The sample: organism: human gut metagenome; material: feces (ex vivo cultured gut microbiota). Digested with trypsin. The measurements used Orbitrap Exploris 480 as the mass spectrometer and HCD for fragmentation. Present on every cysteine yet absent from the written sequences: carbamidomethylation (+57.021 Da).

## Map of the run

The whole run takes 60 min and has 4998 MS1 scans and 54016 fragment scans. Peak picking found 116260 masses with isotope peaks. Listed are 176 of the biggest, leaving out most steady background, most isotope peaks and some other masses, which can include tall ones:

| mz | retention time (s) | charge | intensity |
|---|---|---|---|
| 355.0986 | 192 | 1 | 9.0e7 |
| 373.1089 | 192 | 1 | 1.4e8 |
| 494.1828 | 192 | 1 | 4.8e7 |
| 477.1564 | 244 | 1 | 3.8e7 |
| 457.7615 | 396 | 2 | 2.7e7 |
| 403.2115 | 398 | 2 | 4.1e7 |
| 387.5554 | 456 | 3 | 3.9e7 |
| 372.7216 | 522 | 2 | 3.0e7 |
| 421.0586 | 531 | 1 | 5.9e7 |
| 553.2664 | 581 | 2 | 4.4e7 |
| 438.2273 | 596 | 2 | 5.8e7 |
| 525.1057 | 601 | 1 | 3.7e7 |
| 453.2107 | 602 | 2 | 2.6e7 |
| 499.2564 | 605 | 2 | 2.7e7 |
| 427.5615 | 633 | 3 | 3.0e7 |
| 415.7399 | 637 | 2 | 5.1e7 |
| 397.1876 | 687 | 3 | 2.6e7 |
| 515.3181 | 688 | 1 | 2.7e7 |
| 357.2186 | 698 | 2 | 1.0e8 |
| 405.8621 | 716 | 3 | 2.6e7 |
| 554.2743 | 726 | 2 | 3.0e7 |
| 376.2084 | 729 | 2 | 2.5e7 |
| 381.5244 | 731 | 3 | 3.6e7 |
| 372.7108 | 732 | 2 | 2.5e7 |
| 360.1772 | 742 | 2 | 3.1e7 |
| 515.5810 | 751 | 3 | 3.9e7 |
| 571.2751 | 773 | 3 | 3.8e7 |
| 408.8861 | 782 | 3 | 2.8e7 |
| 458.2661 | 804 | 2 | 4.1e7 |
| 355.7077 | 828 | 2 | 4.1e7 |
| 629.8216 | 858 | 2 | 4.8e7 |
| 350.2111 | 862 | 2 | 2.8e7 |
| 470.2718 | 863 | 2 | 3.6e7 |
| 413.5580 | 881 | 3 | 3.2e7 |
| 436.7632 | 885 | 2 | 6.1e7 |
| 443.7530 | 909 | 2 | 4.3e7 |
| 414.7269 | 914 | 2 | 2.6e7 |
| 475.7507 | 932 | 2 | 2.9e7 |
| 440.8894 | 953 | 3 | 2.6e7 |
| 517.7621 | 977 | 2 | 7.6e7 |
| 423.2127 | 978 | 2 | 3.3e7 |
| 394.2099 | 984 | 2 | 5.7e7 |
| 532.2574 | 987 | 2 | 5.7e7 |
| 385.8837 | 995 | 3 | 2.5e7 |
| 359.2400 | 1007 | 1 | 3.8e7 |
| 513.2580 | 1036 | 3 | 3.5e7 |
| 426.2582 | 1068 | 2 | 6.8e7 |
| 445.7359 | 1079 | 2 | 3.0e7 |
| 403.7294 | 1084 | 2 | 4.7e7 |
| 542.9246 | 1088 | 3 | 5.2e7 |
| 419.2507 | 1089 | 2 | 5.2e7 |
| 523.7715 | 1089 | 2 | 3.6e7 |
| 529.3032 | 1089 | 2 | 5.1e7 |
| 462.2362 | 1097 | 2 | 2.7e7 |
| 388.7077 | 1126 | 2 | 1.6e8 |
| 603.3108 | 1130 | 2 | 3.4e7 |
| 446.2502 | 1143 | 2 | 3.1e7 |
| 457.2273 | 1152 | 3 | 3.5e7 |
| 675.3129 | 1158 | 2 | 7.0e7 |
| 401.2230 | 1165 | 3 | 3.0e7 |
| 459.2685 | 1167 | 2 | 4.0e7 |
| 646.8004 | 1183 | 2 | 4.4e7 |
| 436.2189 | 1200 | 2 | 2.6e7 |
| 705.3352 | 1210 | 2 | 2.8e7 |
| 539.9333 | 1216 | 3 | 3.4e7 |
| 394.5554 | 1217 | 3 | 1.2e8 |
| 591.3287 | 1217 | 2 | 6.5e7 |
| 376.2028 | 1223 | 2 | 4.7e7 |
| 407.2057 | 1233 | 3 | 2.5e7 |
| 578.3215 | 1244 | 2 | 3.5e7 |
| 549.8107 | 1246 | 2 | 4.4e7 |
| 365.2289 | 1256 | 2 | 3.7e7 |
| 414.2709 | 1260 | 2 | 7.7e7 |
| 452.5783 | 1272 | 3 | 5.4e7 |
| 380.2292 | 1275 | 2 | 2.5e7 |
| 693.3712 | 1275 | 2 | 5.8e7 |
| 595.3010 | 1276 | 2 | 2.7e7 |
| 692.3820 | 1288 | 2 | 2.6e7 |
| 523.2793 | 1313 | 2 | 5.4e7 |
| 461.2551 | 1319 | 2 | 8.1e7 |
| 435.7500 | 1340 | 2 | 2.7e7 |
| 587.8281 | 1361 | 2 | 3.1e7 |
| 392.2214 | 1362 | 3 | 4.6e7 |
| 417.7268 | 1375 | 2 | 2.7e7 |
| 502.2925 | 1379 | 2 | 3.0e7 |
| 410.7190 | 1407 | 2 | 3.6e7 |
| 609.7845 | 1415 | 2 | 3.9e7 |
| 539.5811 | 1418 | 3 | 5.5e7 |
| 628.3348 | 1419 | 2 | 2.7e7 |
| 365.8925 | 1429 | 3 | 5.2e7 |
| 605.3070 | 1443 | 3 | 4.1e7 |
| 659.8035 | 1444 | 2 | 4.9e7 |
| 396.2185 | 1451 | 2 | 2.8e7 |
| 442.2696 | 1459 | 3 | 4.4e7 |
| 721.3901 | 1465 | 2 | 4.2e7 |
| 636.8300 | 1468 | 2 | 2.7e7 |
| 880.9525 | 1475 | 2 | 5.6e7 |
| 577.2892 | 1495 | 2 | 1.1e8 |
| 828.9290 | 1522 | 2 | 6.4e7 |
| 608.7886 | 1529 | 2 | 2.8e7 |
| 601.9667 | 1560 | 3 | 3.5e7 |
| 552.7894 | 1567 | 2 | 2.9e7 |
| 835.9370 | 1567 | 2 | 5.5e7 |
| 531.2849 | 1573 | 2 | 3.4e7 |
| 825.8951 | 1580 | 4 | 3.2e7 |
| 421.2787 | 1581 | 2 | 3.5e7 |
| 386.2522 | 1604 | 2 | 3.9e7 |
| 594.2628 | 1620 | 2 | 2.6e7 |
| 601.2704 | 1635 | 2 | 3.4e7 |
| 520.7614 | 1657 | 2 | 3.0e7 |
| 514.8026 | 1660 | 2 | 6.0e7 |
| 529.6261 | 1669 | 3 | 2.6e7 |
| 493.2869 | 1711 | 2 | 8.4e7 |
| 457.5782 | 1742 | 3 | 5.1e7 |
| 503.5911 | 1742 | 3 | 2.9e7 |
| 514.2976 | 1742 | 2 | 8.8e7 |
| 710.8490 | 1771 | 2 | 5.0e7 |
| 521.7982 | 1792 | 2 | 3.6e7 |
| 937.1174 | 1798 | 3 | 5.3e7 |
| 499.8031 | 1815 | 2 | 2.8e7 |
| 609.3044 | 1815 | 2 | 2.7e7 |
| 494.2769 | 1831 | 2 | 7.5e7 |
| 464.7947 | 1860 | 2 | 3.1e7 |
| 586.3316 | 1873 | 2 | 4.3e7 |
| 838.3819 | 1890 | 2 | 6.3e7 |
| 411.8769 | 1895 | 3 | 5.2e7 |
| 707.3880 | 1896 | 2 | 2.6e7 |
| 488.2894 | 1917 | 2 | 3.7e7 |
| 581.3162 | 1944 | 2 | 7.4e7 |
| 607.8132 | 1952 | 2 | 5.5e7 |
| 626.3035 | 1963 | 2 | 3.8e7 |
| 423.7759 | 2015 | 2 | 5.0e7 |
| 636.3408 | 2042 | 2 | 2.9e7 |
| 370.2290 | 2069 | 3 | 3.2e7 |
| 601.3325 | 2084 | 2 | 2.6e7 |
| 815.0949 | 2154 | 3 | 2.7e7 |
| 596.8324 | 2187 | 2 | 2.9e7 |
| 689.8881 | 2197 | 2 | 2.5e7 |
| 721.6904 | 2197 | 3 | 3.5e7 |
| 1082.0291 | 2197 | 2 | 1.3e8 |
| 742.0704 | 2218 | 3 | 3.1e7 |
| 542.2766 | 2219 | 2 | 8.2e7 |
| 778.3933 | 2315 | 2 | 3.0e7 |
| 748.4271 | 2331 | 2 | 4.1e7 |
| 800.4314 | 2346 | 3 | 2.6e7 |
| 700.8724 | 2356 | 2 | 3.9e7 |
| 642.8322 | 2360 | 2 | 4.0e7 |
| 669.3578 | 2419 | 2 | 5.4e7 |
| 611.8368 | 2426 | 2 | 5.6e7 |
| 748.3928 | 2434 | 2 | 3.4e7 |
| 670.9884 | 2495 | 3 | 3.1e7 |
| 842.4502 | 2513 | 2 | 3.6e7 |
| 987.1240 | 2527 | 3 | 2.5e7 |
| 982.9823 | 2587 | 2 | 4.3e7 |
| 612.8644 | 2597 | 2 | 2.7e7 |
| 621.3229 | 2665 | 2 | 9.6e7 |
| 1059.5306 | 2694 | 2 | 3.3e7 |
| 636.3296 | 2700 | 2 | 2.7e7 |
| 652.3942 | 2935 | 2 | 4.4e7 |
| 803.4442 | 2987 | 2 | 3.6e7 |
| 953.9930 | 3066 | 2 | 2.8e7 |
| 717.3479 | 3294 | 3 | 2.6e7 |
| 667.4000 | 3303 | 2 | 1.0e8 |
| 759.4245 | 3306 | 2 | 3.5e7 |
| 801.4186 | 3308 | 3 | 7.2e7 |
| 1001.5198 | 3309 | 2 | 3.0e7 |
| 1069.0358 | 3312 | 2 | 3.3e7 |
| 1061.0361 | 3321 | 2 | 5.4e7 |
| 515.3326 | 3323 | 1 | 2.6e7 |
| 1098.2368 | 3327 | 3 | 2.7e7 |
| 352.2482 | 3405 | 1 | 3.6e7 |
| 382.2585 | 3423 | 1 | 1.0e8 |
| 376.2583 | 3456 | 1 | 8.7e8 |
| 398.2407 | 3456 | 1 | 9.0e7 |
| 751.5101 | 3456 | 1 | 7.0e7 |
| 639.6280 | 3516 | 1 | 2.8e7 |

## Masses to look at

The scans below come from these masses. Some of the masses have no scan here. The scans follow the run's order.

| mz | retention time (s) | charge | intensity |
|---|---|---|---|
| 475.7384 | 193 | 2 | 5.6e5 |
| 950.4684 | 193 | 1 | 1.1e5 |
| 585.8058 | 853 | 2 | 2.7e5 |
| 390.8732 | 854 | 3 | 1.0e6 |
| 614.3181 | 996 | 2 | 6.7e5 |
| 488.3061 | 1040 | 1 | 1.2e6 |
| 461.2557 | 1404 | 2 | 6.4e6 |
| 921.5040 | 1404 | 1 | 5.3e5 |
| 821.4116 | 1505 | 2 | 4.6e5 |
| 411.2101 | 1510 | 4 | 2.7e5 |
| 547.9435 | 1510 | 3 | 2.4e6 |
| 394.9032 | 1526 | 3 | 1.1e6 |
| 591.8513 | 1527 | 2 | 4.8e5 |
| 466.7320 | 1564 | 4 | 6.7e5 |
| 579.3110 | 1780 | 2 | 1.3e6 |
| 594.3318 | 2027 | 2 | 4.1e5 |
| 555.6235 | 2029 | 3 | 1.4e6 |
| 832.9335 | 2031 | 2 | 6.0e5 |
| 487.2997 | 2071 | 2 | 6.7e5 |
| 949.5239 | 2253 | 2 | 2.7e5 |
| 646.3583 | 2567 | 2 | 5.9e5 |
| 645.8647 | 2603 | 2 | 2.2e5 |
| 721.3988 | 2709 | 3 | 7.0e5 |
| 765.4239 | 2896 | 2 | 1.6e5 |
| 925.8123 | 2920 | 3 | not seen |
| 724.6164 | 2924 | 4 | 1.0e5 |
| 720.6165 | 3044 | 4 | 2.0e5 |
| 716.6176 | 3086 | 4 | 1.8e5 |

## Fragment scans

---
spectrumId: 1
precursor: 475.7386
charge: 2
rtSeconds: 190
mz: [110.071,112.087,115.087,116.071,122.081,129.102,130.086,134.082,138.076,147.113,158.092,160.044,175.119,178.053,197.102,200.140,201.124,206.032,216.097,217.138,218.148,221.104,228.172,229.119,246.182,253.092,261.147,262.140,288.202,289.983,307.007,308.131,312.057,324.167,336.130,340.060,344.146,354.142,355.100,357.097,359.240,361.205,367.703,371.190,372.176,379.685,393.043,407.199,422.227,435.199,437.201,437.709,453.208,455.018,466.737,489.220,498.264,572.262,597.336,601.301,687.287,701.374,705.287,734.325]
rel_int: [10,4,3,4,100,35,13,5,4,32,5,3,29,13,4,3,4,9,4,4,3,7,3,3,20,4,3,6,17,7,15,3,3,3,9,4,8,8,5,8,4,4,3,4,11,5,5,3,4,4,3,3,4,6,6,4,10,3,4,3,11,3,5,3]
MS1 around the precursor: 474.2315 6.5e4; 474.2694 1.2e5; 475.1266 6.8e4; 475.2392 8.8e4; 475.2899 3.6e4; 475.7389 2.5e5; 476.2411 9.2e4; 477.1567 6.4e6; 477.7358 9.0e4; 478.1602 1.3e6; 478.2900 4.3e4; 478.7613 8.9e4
Peptide: ESHVHDVK, probability 99%
Annotation:
| m/z | ion |
|---|---|
| 147.113 | y1 |
| 246.182 | y2 |
| 361.205 | y3 |
| 498.264 | y4 |
| 597.336 | y5 |
| 367.703 | y6++ |
| 354.142 | b3 |
| 453.208 | b4 |
| 705.287 | b6 |
| 129.102 | y1-H2O |
| 130.086 | y1-NH3 |
| 228.172 | y2-H2O |
| 336.130 | b3-H2O |
| 435.199 | b4-H2O |
| 572.262 | b5-H2O |
| 687.287 | b6-H2O |
| 344.146 | b6-H2O++ |
| 466.737 | prec-H2O++ |
| 324.167 | internal SHV |
| 489.220 | internal HVHD |
| 110.071 | immonium H |

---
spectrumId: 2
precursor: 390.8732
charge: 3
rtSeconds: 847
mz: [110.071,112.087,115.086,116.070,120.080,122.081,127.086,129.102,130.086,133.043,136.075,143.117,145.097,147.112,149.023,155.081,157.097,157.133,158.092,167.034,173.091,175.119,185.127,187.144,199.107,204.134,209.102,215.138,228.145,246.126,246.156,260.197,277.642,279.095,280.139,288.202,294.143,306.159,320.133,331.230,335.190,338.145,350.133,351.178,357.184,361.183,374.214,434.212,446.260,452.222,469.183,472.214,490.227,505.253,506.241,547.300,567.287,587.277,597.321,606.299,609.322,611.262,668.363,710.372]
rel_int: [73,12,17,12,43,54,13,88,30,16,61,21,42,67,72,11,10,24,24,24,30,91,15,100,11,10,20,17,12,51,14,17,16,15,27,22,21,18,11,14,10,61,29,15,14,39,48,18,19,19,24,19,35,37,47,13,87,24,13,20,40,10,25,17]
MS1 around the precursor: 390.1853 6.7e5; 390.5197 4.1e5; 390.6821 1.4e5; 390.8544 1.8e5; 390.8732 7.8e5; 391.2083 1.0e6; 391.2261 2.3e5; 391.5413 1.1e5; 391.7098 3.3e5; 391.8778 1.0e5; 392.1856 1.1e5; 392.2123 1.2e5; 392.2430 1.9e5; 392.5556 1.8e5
Peptide: AAHATITMQAR, probability 99%
Annotation:
| m/z | ion |
|---|---|
| 175.119 | y1 |
| 246.156 | y2 |
| 374.214 | y3 |
| 505.253 | y4 |
| 606.299 | y5 |
| 280.139 | b3 |
| 351.178 | b4 |
| 452.222 | b5 |
| 158.092 | y1-NH3 |
| 228.145 | y2-H2O |
| 357.184 | y3-NH3 |
| 434.212 | b5-H2O |
| 547.300 | b6-H2O |
| 115.086 | a2 |
| 110.071 | immonium H |
| 112.087 | immonium R-NH3 |
Likely co-fragmented peptide: AEHMIPEGER/3 at m/z 390.19, with b3 338.145, y3 361.183, b4 469.183, y4 490.227, y5 587.277

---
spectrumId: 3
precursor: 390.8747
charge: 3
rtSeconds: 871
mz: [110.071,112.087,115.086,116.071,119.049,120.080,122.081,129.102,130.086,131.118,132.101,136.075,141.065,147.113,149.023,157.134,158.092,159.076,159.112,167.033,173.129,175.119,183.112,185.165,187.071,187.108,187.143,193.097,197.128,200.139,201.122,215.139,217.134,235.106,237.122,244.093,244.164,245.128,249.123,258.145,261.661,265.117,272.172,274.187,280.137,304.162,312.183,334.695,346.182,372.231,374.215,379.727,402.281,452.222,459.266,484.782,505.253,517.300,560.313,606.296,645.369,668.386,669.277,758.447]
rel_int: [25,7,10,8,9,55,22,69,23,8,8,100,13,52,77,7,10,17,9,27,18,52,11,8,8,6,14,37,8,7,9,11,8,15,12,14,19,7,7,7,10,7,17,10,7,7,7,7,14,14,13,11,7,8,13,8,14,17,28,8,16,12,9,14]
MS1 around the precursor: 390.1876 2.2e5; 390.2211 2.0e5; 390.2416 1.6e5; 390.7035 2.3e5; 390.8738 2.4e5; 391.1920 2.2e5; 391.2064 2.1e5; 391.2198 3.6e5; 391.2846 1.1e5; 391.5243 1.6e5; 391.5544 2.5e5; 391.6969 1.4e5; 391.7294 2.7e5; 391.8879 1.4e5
Same precursor as scan 2 and at about the same time. Shared peaks include that scan's b3, b5, y1, y3, y4 and y5.
Peptide: AAHATITMQAR, probability 90%
Annotation:
| m/z | ion |
|---|---|
| 175.119 | y1 |
| 374.215 | y3 |
| 505.253 | y4 |
| 606.296 | y5 |
| 280.137 | b3 |
| 452.222 | b5 |
| 158.092 | y1-NH3 |
| 115.086 | a2 |
| 110.071 | immonium H |
| 112.087 | immonium R-NH3 |

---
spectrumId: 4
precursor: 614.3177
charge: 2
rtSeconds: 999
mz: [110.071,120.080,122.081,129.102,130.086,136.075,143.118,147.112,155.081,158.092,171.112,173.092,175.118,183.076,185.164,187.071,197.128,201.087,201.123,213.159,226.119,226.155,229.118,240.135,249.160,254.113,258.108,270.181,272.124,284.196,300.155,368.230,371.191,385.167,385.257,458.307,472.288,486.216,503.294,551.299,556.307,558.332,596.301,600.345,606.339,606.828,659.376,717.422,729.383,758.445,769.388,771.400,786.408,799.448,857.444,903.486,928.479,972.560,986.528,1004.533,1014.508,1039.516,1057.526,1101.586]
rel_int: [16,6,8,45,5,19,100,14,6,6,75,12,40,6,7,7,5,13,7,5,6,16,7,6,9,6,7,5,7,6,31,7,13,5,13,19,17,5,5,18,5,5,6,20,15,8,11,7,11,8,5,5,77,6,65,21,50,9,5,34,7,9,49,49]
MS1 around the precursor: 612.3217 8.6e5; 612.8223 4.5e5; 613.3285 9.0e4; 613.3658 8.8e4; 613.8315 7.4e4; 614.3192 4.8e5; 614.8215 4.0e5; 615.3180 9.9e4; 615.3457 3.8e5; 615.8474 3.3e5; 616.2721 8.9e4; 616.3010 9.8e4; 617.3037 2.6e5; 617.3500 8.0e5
Peptide: AVEAAGEQSPIR, probability 99%
Annotation:
| m/z | ion |
|---|---|
| 175.118 | y1 |
| 385.257 | y3 |
| 472.288 | y4 |
| 600.345 | y5 |
| 729.383 | y6 |
| 786.408 | y7 |
| 857.444 | y8 |
| 928.479 | y9 |
| 1057.526 | y10 |
| 171.112 | b2 |
| 300.155 | b3 |
| 371.191 | b4 |
| 158.092 | y1-NH3 |
| 368.230 | y3-NH3 |
| 769.388 | y7-NH3 |
| 1039.516 | y10-H2O |
| 143.118 | a2 |
| 173.092 | internal EA-CO |
| 183.076 | internal EA-H2O |
| 187.071 | internal GE |
| 201.087 | internal EA |
| 201.123 | internal VE-CO |
| 229.118 | internal VE |
| 254.113 | internal EAA-H2O |
| 258.108 | internal EQ |
| 272.124 | internal EAA |

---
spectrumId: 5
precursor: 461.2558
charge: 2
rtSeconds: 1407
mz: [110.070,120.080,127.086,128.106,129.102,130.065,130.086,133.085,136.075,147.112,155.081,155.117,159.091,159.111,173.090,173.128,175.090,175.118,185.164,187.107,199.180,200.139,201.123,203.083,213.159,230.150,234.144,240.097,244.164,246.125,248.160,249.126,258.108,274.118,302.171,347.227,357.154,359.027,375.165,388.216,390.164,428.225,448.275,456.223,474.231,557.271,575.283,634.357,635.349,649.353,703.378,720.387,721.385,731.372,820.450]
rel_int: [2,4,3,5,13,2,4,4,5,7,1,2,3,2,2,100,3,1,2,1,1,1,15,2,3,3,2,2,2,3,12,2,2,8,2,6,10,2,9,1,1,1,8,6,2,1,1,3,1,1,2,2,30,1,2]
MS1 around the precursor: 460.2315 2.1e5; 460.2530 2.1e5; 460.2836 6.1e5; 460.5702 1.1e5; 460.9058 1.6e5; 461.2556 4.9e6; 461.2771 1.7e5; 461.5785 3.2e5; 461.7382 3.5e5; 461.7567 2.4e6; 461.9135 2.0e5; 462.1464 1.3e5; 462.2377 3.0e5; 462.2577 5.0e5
Peptide: TVSWTVTK, probability 99%
Annotation:
| m/z | ion |
|---|---|
| 147.112 | y1 |
| 248.160 | y2 |
| 347.227 | y3 |
| 448.275 | y4 |
| 634.357 | y5 |
| 721.385 | y6 |
| 820.450 | y7 |
| 201.123 | b2 |
| 474.231 | b4 |
| 575.283 | b5 |
| 129.102 | y1-H2O |
| 130.086 | y1-NH3 |
| 230.150 | y2-H2O |
| 703.378 | y6-H2O |
| 456.223 | b4-H2O |
| 557.271 | b5-H2O |
| 173.128 | a2 |
| 159.111 | internal VS-CO |
| 187.107 | internal VS |
| 246.125 | internal SW-CO |
| 274.118 | internal SW |
| 302.171 | internal TVT |
| 357.154 | internal SWT-H2O |
| 375.165 | internal SWT |
| 159.091 | immonium W |

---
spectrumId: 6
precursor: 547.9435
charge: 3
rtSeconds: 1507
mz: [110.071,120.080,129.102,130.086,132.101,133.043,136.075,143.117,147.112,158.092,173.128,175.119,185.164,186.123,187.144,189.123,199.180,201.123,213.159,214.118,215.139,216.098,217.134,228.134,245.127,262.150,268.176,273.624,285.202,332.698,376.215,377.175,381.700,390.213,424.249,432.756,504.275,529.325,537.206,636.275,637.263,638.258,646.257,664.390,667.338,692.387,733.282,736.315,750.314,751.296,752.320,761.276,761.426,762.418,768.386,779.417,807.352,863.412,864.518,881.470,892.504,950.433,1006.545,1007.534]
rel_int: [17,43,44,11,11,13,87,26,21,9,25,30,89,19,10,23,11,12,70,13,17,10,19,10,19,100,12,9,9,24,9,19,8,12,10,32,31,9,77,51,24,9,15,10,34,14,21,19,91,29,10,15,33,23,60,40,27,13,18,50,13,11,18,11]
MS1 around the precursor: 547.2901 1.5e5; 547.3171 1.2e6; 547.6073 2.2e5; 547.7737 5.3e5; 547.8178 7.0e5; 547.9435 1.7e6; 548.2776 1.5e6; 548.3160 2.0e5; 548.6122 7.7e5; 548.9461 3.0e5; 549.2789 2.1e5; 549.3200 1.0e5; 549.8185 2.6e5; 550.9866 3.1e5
Peptide: KRPFYSINVCDSR, probability 99%
Annotation:
| m/z | ion |
|---|---|
| 175.119 | y1 |
| 262.150 | y2 |
| 377.175 | y3 |
| 537.206 | y4 |
| 636.275 | y5 |
| 750.314 | y6 |
| 950.433 | y8 |
| 285.202 | b2 |
| 529.325 | b4 |
| 692.387 | b5 |
| 779.417 | b6 |
| 390.213 | b6++ |
| 892.504 | b7 |
| 1006.545 | b8 |
| 158.092 | y1-NH3 |
| 245.127 | y2-NH3 |
| 268.176 | b2-NH3 |
| 381.700 | b6-NH3++ |
| 664.390 | a5 |
| 173.128 | internal SI-CO |
| 186.123 | internal NV-CO |
| 201.123 | internal SI |
| 214.118 | internal NV |
| 228.134 | internal IN |
| 120.080 | immonium F |
| 133.043 | immonium C(cam) |
| 136.075 | immonium Y |
Likely co-fragmented peptide: VLITYGGGSVK/2 at m/z 547.32, with y1 147.112, b2 213.159, y6 504.275, y7 667.338, y8 768.386, y9 881.470

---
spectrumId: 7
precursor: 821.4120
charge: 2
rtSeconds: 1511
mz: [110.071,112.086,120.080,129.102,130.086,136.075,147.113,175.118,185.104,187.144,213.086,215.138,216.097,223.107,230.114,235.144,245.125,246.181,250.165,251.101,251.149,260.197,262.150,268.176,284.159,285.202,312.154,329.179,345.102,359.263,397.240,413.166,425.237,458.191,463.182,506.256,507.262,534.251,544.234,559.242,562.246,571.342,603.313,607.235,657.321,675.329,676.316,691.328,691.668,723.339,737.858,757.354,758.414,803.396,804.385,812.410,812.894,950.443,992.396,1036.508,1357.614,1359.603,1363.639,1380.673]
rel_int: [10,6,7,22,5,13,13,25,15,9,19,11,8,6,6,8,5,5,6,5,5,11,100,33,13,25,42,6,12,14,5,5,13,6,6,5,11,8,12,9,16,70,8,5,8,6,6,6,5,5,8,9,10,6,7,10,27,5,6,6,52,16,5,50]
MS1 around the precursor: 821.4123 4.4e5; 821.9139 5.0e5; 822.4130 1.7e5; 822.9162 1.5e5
The same neutral mass as scan 6, in a different charge state and at about the same time. Shared peaks include scan 6's b2, y1 and y2.
Peptide: KRPFYSINVCDSR, probability 90%
Annotation:
| m/z | ion |
|---|---|
| 175.118 | y1 |
| 262.150 | y2 |
| 1357.614 | y11 |
| 757.354 | y12++ |
| 285.202 | b2 |
| 1380.673 | b11 |
| 245.125 | y2-NH3 |
| 268.176 | b2-NH3 |
| 1363.639 | b11-NH3 |
| 812.410 | prec-H2O++ |
| 812.894 | prec-NH3++ |
| 223.107 | internal YS-CO |
| 251.101 | internal YS |
| 112.086 | immonium R-NH3 |
| 120.080 | immonium F |
| 136.075 | immonium Y |

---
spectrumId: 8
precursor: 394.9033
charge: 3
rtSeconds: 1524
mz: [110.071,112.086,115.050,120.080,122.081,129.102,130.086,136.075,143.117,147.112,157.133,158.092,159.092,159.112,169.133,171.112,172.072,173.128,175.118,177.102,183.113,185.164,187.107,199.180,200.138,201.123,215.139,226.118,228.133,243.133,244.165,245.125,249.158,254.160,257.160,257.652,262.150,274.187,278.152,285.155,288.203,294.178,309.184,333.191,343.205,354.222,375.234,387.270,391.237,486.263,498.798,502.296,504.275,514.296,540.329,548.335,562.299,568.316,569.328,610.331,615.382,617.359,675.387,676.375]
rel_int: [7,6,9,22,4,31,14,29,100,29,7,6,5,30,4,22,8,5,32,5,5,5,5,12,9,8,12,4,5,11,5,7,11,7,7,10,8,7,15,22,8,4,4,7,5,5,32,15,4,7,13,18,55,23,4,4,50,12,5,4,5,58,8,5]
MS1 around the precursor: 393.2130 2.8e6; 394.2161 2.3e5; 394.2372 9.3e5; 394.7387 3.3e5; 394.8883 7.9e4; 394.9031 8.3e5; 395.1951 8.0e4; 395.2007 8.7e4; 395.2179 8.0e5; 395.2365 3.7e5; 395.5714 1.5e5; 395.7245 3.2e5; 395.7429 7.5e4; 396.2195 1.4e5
Peptide: SVRPQLDLVR, probability 99%
Annotation:
| m/z | ion |
|---|---|
| 175.118 | y1 |
| 274.187 | y2 |
| 387.270 | y3 |
| 502.296 | y4 |
| 615.382 | y5 |
| 498.798 | y8++ |
| 548.335 | y9++ |
| 187.107 | b2 |
| 343.205 | b3 |
| 568.316 | b5 |
| 158.092 | y1-NH3 |
| 257.160 | y2-NH3 |
| 159.112 | a2 |
| 112.086 | immonium R-NH3 |

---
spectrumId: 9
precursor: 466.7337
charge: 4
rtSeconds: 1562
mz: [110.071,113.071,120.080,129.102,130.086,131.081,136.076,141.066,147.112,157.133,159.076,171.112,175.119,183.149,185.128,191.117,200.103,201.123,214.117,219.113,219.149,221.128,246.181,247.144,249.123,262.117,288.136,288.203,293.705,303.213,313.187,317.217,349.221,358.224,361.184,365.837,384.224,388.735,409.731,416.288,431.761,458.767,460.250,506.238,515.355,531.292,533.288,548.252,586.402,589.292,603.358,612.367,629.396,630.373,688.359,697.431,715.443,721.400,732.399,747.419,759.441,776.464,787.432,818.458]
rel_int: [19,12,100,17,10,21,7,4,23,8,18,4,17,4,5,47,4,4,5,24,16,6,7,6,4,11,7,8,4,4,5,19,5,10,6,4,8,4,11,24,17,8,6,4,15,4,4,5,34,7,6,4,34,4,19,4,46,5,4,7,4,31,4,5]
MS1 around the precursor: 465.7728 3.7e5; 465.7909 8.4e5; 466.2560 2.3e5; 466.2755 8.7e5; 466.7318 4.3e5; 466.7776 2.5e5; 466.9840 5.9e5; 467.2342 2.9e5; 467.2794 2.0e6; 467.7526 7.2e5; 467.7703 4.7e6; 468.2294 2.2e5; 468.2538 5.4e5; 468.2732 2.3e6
Peptide: KNNLDAIHDTVHEMAR, probability 60%
Annotation:
| m/z | ion |
|---|---|
| 175.119 | y1 |
| 506.238 | y4 |
| 548.252 | y9++ |
| 365.837 | y9+++ |
| 113.071 | b2-H2O++ |
| 110.071 | immonium H |

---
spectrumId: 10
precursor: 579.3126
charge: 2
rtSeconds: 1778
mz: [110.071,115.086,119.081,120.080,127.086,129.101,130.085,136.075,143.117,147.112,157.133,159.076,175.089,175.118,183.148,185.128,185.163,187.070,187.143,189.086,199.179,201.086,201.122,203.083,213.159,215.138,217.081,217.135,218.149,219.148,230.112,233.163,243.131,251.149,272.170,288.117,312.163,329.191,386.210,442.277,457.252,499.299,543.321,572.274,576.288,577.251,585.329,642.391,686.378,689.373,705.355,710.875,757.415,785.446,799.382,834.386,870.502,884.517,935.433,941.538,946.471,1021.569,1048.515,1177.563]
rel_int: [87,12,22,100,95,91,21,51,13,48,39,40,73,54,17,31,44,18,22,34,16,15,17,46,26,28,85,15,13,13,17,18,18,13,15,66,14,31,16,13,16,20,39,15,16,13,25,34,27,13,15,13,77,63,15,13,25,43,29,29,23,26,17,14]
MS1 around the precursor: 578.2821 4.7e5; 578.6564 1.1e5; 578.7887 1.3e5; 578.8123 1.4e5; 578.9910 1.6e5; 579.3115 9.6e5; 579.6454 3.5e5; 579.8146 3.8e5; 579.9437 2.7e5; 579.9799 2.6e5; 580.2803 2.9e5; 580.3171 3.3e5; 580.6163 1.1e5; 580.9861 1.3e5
Peptide: SEAIDVTLPGR, probability 99%
Annotation:
| m/z | ion |
|---|---|
| 175.118 | y1 |
| 329.191 | y3 |
| 442.277 | y4 |
| 543.321 | y5 |
| 642.391 | y6 |
| 757.415 | y7 |
| 870.502 | y8 |
| 941.538 | y9 |
| 217.081 | b2 |
| 288.117 | b3 |
| 312.163 | y3-NH3 |
| 189.086 | a2 |

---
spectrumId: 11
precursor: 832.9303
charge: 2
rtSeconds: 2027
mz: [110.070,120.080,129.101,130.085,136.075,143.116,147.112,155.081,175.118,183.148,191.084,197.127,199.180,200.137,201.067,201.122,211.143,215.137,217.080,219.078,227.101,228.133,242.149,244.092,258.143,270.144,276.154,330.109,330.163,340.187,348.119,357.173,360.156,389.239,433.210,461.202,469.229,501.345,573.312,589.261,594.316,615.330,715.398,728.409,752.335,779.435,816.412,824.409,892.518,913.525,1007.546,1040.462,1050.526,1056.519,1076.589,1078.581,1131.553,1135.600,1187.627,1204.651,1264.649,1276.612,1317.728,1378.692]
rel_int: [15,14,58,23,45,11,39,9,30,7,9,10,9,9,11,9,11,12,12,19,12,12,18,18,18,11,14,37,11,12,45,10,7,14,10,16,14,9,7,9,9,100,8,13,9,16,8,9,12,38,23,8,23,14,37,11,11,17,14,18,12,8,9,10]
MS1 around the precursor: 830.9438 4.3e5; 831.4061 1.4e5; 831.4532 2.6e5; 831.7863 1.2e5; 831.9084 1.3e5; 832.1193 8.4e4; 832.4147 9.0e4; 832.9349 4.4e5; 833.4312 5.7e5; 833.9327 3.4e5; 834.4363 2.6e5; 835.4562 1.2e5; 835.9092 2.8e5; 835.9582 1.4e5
Peptide: MSELQYGKIPELEK, probability 99%
Annotation:
| m/z | ion |
|---|---|
| 147.112 | y1 |
| 276.154 | y2 |
| 389.239 | y3 |
| 615.330 | y5 |
| 728.409 | y6 |
| 913.525 | y8 |
| 1076.589 | y9 |
| 1204.651 | y10 |
| 1317.728 | y11 |
| 219.078 | b2 |
| 348.119 | b3 |
| 461.202 | b4 |
| 589.261 | b5 |
| 469.229 | b8++ |
| 1050.526 | b9 |
| 1276.612 | b11 |
| 129.101 | y1-H2O |
| 130.085 | y1-NH3 |
| 258.143 | y2-H2O |
| 1187.627 | y10-NH3 |
| 594.316 | y10-NH3++ |
| 201.067 | b2-H2O |
| 330.109 | b3-H2O |
| 191.084 | a2 |
| 433.210 | a4 |
| 824.409 | prec-NH3++ |
| 183.148 | internal IP-CO |
| 211.143 | internal IP |
| 217.080 | internal SE |
| 227.101 | internal PE |
| 242.149 | internal LQ |
| 330.163 | internal SEL |
| 340.187 | internal IPE |
| 136.075 | immonium Y |

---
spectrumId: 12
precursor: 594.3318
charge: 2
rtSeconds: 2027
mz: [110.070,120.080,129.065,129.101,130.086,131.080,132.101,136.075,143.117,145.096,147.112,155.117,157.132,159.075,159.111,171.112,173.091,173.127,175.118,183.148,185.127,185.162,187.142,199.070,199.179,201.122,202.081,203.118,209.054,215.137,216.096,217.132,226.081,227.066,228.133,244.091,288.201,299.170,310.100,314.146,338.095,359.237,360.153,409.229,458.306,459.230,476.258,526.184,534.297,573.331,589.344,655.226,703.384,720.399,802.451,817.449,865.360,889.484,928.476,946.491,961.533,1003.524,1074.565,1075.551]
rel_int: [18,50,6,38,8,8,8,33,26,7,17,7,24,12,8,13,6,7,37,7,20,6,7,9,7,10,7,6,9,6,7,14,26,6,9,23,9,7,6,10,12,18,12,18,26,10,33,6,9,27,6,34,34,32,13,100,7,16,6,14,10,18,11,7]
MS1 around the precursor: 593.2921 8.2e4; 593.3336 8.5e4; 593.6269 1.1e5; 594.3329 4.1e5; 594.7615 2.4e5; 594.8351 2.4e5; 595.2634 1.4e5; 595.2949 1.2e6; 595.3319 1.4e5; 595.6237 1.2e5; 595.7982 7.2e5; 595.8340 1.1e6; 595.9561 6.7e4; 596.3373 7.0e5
Peptide: IANSVNIPGFR, probability 99%
Annotation:
| m/z | ion |
|---|---|
| 175.118 | y1 |
| 476.258 | y4 |
| 589.344 | y5 |
| 703.384 | y6 |
| 802.451 | y7 |
| 889.484 | y8 |
| 1003.524 | y9 |
| 1074.565 | y10 |
| 185.127 | b2 |
| 299.170 | b3 |
| 459.230 | y4-NH3 |
| 157.132 | a2 |
| 120.080 | immonium F |
Likely co-fragmented peptide: ENEPFDVALR/2 at m/z 595.29, with b2 244.091, y2 288.201, y3 359.237, y4 458.306, y5 573.331, y6 720.399, y7 817.449, y8 946.491

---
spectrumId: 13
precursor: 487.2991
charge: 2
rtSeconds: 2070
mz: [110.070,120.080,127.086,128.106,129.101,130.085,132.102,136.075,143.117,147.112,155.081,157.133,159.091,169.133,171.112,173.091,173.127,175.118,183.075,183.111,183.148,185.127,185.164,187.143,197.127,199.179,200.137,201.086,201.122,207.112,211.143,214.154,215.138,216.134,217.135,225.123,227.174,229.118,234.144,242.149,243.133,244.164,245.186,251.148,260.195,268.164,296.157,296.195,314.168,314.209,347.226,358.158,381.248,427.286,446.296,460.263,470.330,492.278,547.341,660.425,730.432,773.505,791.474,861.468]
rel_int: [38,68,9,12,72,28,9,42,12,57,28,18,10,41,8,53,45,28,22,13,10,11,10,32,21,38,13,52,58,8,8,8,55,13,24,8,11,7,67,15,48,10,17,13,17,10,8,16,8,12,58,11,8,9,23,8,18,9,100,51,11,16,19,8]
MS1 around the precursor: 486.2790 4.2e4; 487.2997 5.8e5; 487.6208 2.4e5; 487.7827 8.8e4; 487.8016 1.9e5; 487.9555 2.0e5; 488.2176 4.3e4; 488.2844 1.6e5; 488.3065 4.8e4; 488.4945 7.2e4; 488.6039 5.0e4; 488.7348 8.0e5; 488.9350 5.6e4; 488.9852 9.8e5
Peptide: EALITVLSK, probability 99%
Annotation:
| m/z | ion |
|---|---|
| 147.112 | y1 |
| 234.144 | y2 |
| 347.226 | y3 |
| 446.296 | y4 |
| 547.341 | y5 |
| 660.425 | y6 |
| 773.505 | y7 |
| 201.086 | b2 |
| 314.168 | b3 |
| 129.101 | y1-H2O |
| 130.085 | y1-NH3 |
| 216.134 | y2-H2O |
| 215.138 | y4-NH3++ |
| 183.075 | b2-H2O |
| 296.157 | b3-H2O |
| 173.091 | a2 |
| 427.286 | internal LITV |

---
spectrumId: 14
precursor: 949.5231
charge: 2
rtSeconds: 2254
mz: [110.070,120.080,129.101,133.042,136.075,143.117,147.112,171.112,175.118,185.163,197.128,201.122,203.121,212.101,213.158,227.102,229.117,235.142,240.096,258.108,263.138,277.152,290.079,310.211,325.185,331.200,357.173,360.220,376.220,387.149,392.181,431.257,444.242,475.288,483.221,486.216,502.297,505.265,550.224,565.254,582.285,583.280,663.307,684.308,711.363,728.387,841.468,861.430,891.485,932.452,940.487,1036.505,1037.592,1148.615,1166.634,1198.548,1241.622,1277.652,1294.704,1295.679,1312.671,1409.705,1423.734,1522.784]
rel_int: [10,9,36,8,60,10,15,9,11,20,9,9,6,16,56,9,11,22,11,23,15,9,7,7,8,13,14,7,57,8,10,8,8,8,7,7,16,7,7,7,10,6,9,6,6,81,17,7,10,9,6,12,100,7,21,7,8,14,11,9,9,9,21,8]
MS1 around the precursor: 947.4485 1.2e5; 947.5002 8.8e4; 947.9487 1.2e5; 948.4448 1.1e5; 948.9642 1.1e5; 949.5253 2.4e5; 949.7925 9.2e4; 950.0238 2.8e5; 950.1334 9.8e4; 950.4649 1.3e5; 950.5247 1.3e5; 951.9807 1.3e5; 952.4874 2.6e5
Peptide: VLYVEQEPVLPEAANVK, probability 90%
Annotation:
| m/z | ion |
|---|---|
| 147.112 | y1 |
| 360.220 | y3 |
| 431.257 | y4 |
| 502.297 | y5 |
| 728.387 | y7 |
| 841.468 | y8 |
| 1037.592 | y10 |
| 1166.634 | y11 |
| 1294.704 | y12 |
| 1423.734 | y13 |
| 1522.784 | y14 |
| 213.158 | b2 |
| 376.220 | b3 |
| 475.288 | b4 |
| 861.430 | b7 |
| 129.101 | y1-H2O |
| 711.363 | y7-NH3 |
| 1148.615 | y11-H2O |
| 1277.652 | y12-NH3 |
| 185.163 | a2 |
| 197.128 | internal PV |
| 201.122 | internal VE-CO |
| 227.102 | internal EP |
| 229.117 | internal VE |
| 235.142 | internal YV-CO |
| 240.096 | internal EQ-H2O |
| 258.108 | internal EQ |
| 263.138 | internal YV |
| 277.152 | internal LY |
| 310.211 | internal PVL |
| 357.173 | internal VEQ |
| 387.149 | internal EQE |
| 392.181 | internal YVE |
| 486.216 | internal VEQE |
| 505.265 | internal LYVE |
| 582.285 | internal PEAANV |
| 136.075 | immonium Y |

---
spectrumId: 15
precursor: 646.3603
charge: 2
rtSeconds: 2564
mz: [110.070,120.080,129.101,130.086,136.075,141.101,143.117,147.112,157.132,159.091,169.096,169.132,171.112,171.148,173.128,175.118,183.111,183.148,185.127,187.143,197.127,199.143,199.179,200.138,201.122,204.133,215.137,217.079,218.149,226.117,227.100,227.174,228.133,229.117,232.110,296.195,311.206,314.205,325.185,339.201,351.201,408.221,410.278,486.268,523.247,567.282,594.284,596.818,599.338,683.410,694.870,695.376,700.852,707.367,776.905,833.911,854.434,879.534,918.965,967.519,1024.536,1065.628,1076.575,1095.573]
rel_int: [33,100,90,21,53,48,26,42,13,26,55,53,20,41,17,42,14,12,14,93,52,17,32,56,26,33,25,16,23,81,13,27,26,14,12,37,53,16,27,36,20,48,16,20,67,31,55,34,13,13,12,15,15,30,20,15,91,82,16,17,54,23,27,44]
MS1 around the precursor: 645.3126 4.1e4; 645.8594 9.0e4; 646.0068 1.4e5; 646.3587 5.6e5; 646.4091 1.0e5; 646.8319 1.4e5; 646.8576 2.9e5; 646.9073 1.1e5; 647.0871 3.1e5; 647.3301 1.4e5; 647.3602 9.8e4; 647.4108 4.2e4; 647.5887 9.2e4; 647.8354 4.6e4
Peptide: VPAGIFLAN[Deamidated]GFGK, probability 99%
Annotation:
| m/z | ion |
|---|---|
| 147.112 | y1 |
| 204.133 | y2 |
| 351.201 | y3 |
| 408.221 | y4 |
| 523.247 | y5 |
| 594.284 | y6 |
| 707.367 | y7 |
| 854.434 | y8 |
| 967.519 | y9 |
| 1024.536 | y10 |
| 1095.573 | y11 |
| 596.818 | y12++ |
| 197.127 | b2 |
| 325.185 | b4 |
| 129.101 | y1-H2O |
| 130.086 | y1-NH3 |
| 169.132 | a2 |
| 226.117 | internal PAG |
| 339.201 | internal PAGI |
| 486.268 | internal PAGIF |
| 120.080 | immonium F |

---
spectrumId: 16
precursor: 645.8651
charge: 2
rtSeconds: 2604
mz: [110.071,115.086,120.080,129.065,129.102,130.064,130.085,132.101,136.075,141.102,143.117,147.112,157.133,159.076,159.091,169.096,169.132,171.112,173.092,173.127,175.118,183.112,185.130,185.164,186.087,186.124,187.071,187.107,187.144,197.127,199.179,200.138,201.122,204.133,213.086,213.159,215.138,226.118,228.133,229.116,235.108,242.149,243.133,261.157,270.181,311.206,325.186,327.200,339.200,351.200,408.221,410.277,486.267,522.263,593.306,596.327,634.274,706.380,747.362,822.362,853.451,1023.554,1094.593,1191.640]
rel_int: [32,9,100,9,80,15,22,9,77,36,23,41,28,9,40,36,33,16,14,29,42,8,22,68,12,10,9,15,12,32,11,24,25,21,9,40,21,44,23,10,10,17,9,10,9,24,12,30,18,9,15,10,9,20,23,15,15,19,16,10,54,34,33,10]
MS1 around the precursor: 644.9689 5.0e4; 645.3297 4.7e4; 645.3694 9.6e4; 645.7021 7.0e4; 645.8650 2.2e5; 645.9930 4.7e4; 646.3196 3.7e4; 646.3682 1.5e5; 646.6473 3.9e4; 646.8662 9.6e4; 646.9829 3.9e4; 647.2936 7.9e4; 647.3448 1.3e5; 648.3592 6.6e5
Compared with scan 15, this peptide measures about 0.99 Da lighter. Shared peaks include scan 15's b2, b4, y1, y2, y3 and y4. Moved by the same mass: that scan's y5 to 522.263, y6 to 593.306, y7 to 706.380, y8 to 853.451, y10 to 1023.554.
Peptide: VPAGIFLANGFGK, probability 99%
Annotation:
| m/z | ion |
|---|---|
| 147.112 | y1 |
| 204.133 | y2 |
| 351.200 | y3 |
| 408.221 | y4 |
| 522.263 | y5 |
| 593.306 | y6 |
| 706.380 | y7 |
| 853.451 | y8 |
| 1023.554 | y10 |
| 1094.593 | y11 |
| 1191.640 | y12 |
| 596.327 | y12++ |
| 197.127 | b2 |
| 325.186 | b4 |
| 129.102 | y1-H2O |
| 130.085 | y1-NH3 |
| 186.124 | y2-H2O |
| 187.107 | y2-NH3 |
| 169.132 | a2 |
| 226.118 | internal PAG |
| 242.149 | internal AGI |
| 339.200 | internal PAGI |
| 486.267 | internal PAGIF |
| 120.080 | immonium F |

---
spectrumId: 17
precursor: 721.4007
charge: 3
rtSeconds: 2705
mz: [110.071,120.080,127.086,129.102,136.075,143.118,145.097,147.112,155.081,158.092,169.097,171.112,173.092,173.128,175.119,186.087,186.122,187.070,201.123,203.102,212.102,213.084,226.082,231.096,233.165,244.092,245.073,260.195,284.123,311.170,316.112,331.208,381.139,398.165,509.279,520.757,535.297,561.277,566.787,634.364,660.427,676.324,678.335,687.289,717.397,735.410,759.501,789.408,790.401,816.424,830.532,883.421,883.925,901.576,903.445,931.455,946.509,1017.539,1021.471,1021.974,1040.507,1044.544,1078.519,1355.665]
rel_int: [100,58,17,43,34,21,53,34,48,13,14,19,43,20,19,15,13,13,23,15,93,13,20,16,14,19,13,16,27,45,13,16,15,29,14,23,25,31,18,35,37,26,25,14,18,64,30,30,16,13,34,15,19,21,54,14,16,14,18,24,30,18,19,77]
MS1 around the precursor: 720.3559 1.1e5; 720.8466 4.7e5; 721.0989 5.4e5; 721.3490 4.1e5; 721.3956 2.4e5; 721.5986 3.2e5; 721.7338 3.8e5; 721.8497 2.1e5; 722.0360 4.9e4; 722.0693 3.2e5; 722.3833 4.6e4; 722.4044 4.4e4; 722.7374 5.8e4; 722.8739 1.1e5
Peptide: AGGLHVVTPNADEAAVVTSIIK, probability 99%
Annotation:
| m/z | ion |
|---|---|
| 147.112 | y1 |
| 260.195 | y2 |
| 660.427 | y6 |
| 759.501 | y7 |
| 830.532 | y8 |
| 901.576 | y9 |
| 186.087 | b3 |
| 535.297 | b6 |
| 634.364 | b7 |
| 735.410 | b8 |
| 946.509 | b10 |
| 1017.539 | b11 |
| 509.279 | b11++ |
| 566.787 | b12++ |
| 129.102 | y1-H2O |
| 717.397 | b8-H2O |
| 158.092 | a3 |
| 316.112 | internal ADE |
| 398.165 | internal PNAD |
| 110.071 | immonium H |

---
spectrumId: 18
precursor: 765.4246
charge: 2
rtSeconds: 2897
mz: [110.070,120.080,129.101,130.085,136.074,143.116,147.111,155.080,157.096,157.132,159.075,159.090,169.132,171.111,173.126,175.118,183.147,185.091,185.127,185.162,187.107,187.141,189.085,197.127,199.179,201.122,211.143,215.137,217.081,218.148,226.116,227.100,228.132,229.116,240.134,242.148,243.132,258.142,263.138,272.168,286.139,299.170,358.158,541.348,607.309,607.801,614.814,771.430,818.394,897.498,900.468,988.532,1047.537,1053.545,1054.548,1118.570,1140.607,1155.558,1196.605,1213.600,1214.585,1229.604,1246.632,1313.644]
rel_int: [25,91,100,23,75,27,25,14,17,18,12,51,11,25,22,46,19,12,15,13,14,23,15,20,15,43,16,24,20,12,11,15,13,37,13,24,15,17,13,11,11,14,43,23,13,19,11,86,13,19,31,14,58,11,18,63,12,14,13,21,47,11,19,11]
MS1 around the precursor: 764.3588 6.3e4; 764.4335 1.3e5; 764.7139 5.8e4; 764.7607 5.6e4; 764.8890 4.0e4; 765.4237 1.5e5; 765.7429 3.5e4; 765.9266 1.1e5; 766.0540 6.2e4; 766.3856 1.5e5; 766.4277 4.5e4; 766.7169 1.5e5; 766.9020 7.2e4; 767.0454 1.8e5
Peptide: LGIQAFEPILSEGR, probability 90%
Annotation:
| m/z | ion |
|---|---|
| 175.118 | y1 |
| 771.430 | y7 |
| 900.468 | y8 |
| 1047.537 | y9 |
| 1118.570 | y10 |
| 1246.632 | y11 |
| 171.111 | b2 |
| 1229.604 | y11-NH3 |
| 614.814 | y11-H2O++ |
| 143.116 | a2 |
| 299.170 | internal GIQ |
| 120.080 | immonium F |

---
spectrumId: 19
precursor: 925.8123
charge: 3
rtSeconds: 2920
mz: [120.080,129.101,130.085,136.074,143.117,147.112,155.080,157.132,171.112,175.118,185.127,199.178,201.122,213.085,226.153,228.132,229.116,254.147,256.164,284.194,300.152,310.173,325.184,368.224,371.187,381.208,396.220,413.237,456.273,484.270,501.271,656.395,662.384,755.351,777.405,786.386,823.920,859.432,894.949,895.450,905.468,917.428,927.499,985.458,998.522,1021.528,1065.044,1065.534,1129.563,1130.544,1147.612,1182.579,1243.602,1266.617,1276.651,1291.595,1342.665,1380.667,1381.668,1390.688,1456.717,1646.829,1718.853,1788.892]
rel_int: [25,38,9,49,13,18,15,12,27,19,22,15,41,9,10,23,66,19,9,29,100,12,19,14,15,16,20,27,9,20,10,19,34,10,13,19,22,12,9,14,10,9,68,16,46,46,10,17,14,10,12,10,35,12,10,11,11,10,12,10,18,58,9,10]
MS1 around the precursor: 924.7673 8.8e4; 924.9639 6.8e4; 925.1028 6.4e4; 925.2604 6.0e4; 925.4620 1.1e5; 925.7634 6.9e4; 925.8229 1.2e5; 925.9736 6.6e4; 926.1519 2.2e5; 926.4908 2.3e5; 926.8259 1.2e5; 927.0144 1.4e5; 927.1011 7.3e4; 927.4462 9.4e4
Peptide: DLALAYSPGVAAPCLEIEKDPLAAYK, probability 99%
Annotation:
| m/z | ion |
|---|---|
| 147.112 | y1 |
| 310.173 | y2 |
| 381.208 | y3 |
| 662.384 | y6 |
| 777.405 | y7 |
| 1147.612 | y10 |
| 1276.651 | y11 |
| 1646.829 | y14 |
| 823.920 | y14++ |
| 859.432 | y15++ |
| 1788.892 | y16 |
| 894.949 | y16++ |
| 1021.528 | y19++ |
| 1065.044 | y20++ |
| 229.116 | b2 |
| 300.152 | b3 |
| 413.237 | b4 |
| 484.270 | b5 |
| 1129.563 | b12 |
| 129.101 | y1-H2O |
| 130.085 | y1-NH3 |
| 201.122 | a2 |
| 143.117 | internal VA-CO |
| 155.080 | internal PG |
| 157.132 | internal LA-CO |
| 171.112 | internal VA |
| 185.127 | internal LA |
| 213.085 | internal DP |
| 228.132 | internal GVA |
| 254.147 | internal PGV |
| 256.164 | internal ALA |
| 325.184 | internal PGVA |
| 396.220 | internal PGVAA |
| 136.074 | immonium Y |
| 895.450 | y16++ isotope |

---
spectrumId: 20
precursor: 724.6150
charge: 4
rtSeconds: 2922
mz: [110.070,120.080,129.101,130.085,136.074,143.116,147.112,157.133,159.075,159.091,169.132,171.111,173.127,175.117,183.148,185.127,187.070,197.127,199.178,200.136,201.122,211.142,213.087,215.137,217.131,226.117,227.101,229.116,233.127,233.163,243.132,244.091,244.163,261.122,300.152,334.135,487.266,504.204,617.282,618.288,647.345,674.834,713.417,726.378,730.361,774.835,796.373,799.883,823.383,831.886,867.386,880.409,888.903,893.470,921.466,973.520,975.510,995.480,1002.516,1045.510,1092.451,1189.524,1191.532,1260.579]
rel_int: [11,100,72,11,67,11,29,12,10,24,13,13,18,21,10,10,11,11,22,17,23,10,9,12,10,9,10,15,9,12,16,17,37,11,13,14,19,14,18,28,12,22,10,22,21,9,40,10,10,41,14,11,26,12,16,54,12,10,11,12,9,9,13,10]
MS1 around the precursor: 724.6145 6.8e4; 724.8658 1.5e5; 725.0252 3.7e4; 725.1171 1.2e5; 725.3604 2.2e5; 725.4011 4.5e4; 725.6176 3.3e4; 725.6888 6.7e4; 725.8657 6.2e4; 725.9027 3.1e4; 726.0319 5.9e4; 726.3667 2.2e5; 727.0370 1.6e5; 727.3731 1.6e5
Peptide: AKM[Oxidation]EAAGADRFAIQDALM[Oxidation]PYQDLLPK, probability 90%
Annotation:
| m/z | ion |
|---|---|
| 147.112 | y1 |
| 244.163 | y2 |
| 713.417 | y6 |
| 973.520 | y8 |
| 487.266 | y8++ |
| 200.136 | b2 |
| 618.288 | b6 |
| 674.834 | b13++ |
| 796.373 | b15++ |
| 831.886 | b16++ |
| 129.101 | y1-H2O |
| 130.085 | y1-NH3 |
| 730.361 | b14-NH3++ |
| 823.383 | b16-NH3++ |
| 157.133 | internal AI-CO |
| 159.075 | internal AD-CO |
| 183.148 | internal LP-CO |
| 185.127 | internal AI |
| 187.070 | internal AD |
| 201.122 | internal DL-CO |
| 211.142 | internal LP |
| 229.116 | internal DL |
| 244.091 | internal QD |
| 261.122 | internal LM[Oxidation] |
| 300.152 | internal DAL |
| 504.204 | internal PYQD |
| 120.080 | immonium F |
| 136.074 | immonium Y |

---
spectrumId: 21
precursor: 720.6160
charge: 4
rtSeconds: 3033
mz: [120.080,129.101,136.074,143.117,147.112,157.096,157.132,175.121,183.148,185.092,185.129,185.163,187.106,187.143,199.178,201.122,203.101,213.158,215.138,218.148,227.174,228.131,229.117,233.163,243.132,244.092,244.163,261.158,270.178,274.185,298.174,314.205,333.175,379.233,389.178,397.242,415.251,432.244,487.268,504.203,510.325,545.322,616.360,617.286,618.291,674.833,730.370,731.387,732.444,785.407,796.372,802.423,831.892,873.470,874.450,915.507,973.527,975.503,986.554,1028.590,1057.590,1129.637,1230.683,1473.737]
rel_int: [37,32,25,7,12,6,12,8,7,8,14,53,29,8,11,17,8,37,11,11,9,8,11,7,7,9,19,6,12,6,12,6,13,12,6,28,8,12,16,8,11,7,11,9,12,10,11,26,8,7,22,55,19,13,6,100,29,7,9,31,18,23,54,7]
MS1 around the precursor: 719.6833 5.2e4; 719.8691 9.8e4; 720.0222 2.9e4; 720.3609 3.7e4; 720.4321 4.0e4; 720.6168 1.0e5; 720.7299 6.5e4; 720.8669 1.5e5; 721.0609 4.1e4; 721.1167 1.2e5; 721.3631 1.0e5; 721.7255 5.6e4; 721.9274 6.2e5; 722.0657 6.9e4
Compared with scan 20, this peptide measures about 16.00 Da lighter. Shared peaks include scan 20's b6, b13++, b15++, b16++, y1, y2, y8 and y8++.
Peptide: AKM[Oxidation]EAAGADRFAIQDALMPYQDLLPK, probability 90%
Annotation:
| m/z | ion |
|---|---|
| 147.112 | y1 |
| 244.163 | y2 |
| 973.527 | y8 |
| 487.268 | y8++ |
| 618.291 | b6 |
| 674.833 | b13++ |
| 796.372 | b15++ |
| 831.892 | b16++ |
| 129.101 | y1-H2O |
| 120.080 | immonium F |
| 136.074 | immonium Y |

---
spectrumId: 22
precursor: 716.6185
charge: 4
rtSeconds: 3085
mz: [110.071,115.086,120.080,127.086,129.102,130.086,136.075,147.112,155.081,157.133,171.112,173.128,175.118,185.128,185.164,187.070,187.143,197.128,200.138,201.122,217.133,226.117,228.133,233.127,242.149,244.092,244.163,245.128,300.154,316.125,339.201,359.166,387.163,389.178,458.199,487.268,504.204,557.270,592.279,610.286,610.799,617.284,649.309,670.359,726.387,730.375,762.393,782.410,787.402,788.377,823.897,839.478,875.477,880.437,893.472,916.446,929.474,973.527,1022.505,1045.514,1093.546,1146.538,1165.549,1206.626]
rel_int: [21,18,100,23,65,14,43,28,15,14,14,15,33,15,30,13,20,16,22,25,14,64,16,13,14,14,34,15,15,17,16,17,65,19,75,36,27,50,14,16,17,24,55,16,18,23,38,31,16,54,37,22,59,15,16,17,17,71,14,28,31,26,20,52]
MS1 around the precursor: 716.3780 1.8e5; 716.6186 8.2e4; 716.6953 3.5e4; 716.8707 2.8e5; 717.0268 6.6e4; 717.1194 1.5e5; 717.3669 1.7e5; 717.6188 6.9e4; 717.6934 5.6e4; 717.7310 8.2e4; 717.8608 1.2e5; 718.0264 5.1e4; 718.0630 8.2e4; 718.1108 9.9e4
Compared with scan 21, this peptide measures about 15.99 Da lighter. Recurring here: scan 21's y1, y2, y8 and y8++. Moved by the same mass, divided by the ion's charge: that scan's b15++ to 788.377, b16++ to 823.897.
Peptide: AKMEAAGADRFAIQDALMPYQDLLPK, probability 90%
Annotation:
| m/z | ion |
|---|---|
| 147.112 | y1 |
| 244.163 | y2 |
| 973.527 | y8 |
| 487.268 | y8++ |
| 200.138 | b2 |
| 788.377 | b15++ |
| 823.897 | b16++ |
| 880.437 | b17++ |
| 129.102 | y1-H2O |
| 130.086 | y1-NH3 |
| 244.092 | internal GAD |
| 300.154 | internal DAL |
| 389.178 | internal PYQ |
| 504.204 | internal PYQD |
| 730.375 | internal PYQDLL |
| 120.080 | immonium F |
| 136.075 | immonium Y |

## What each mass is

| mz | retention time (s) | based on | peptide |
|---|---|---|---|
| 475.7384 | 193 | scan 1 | ESHVHDVK |
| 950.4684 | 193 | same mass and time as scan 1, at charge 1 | ESHVHDVK |
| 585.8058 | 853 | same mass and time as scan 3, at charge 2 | AAHATITMQAR |
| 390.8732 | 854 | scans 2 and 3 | AAHATITMQAR |
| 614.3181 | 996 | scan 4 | AVEAAGEQSPIR |
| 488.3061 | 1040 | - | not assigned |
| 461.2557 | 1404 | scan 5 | TVSWTVTK |
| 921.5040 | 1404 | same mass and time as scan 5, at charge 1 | TVSWTVTK |
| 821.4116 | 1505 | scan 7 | KRPFYSINVCDSR |
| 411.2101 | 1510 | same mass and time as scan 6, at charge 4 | KRPFYSINVCDSR |
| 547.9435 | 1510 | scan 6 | KRPFYSINVCDSR |
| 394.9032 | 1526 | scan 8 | SVRPQLDLVR |
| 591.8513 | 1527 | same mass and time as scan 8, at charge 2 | SVRPQLDLVR |
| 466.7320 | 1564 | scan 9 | KNNLDAIHDTVHEMAR (uncertain) |
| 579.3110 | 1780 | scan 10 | SEAIDVTLPGR |
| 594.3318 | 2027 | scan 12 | IANSVNIPGFR |
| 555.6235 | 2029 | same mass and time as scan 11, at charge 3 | MSELQYGKIPELEK |
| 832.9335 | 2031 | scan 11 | MSELQYGKIPELEK |
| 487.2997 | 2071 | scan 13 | EALITVLSK |
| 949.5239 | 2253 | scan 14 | VLYVEQEPVLPEAANVK |
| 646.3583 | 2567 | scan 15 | VPAGIFLAN[Deamidated]GFGK |
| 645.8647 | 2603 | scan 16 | VPAGIFLANGFGK |
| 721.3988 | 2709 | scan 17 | AGGLHVVTPNADEAAVVTSIIK |
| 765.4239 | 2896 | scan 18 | LGIQAFEPILSEGR |
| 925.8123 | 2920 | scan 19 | DLALAYSPGVAAPCLEIEKDPLAAYK |
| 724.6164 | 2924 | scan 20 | AKM[Oxidation]EAAGADRFAIQDALM[Oxidation]PYQDLLPK |
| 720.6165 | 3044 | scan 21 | AKM[Oxidation]EAAGADRFAIQDALMPYQDLLPK |
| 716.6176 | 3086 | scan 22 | AKMEAAGADRFAIQDALMPYQDLLPK |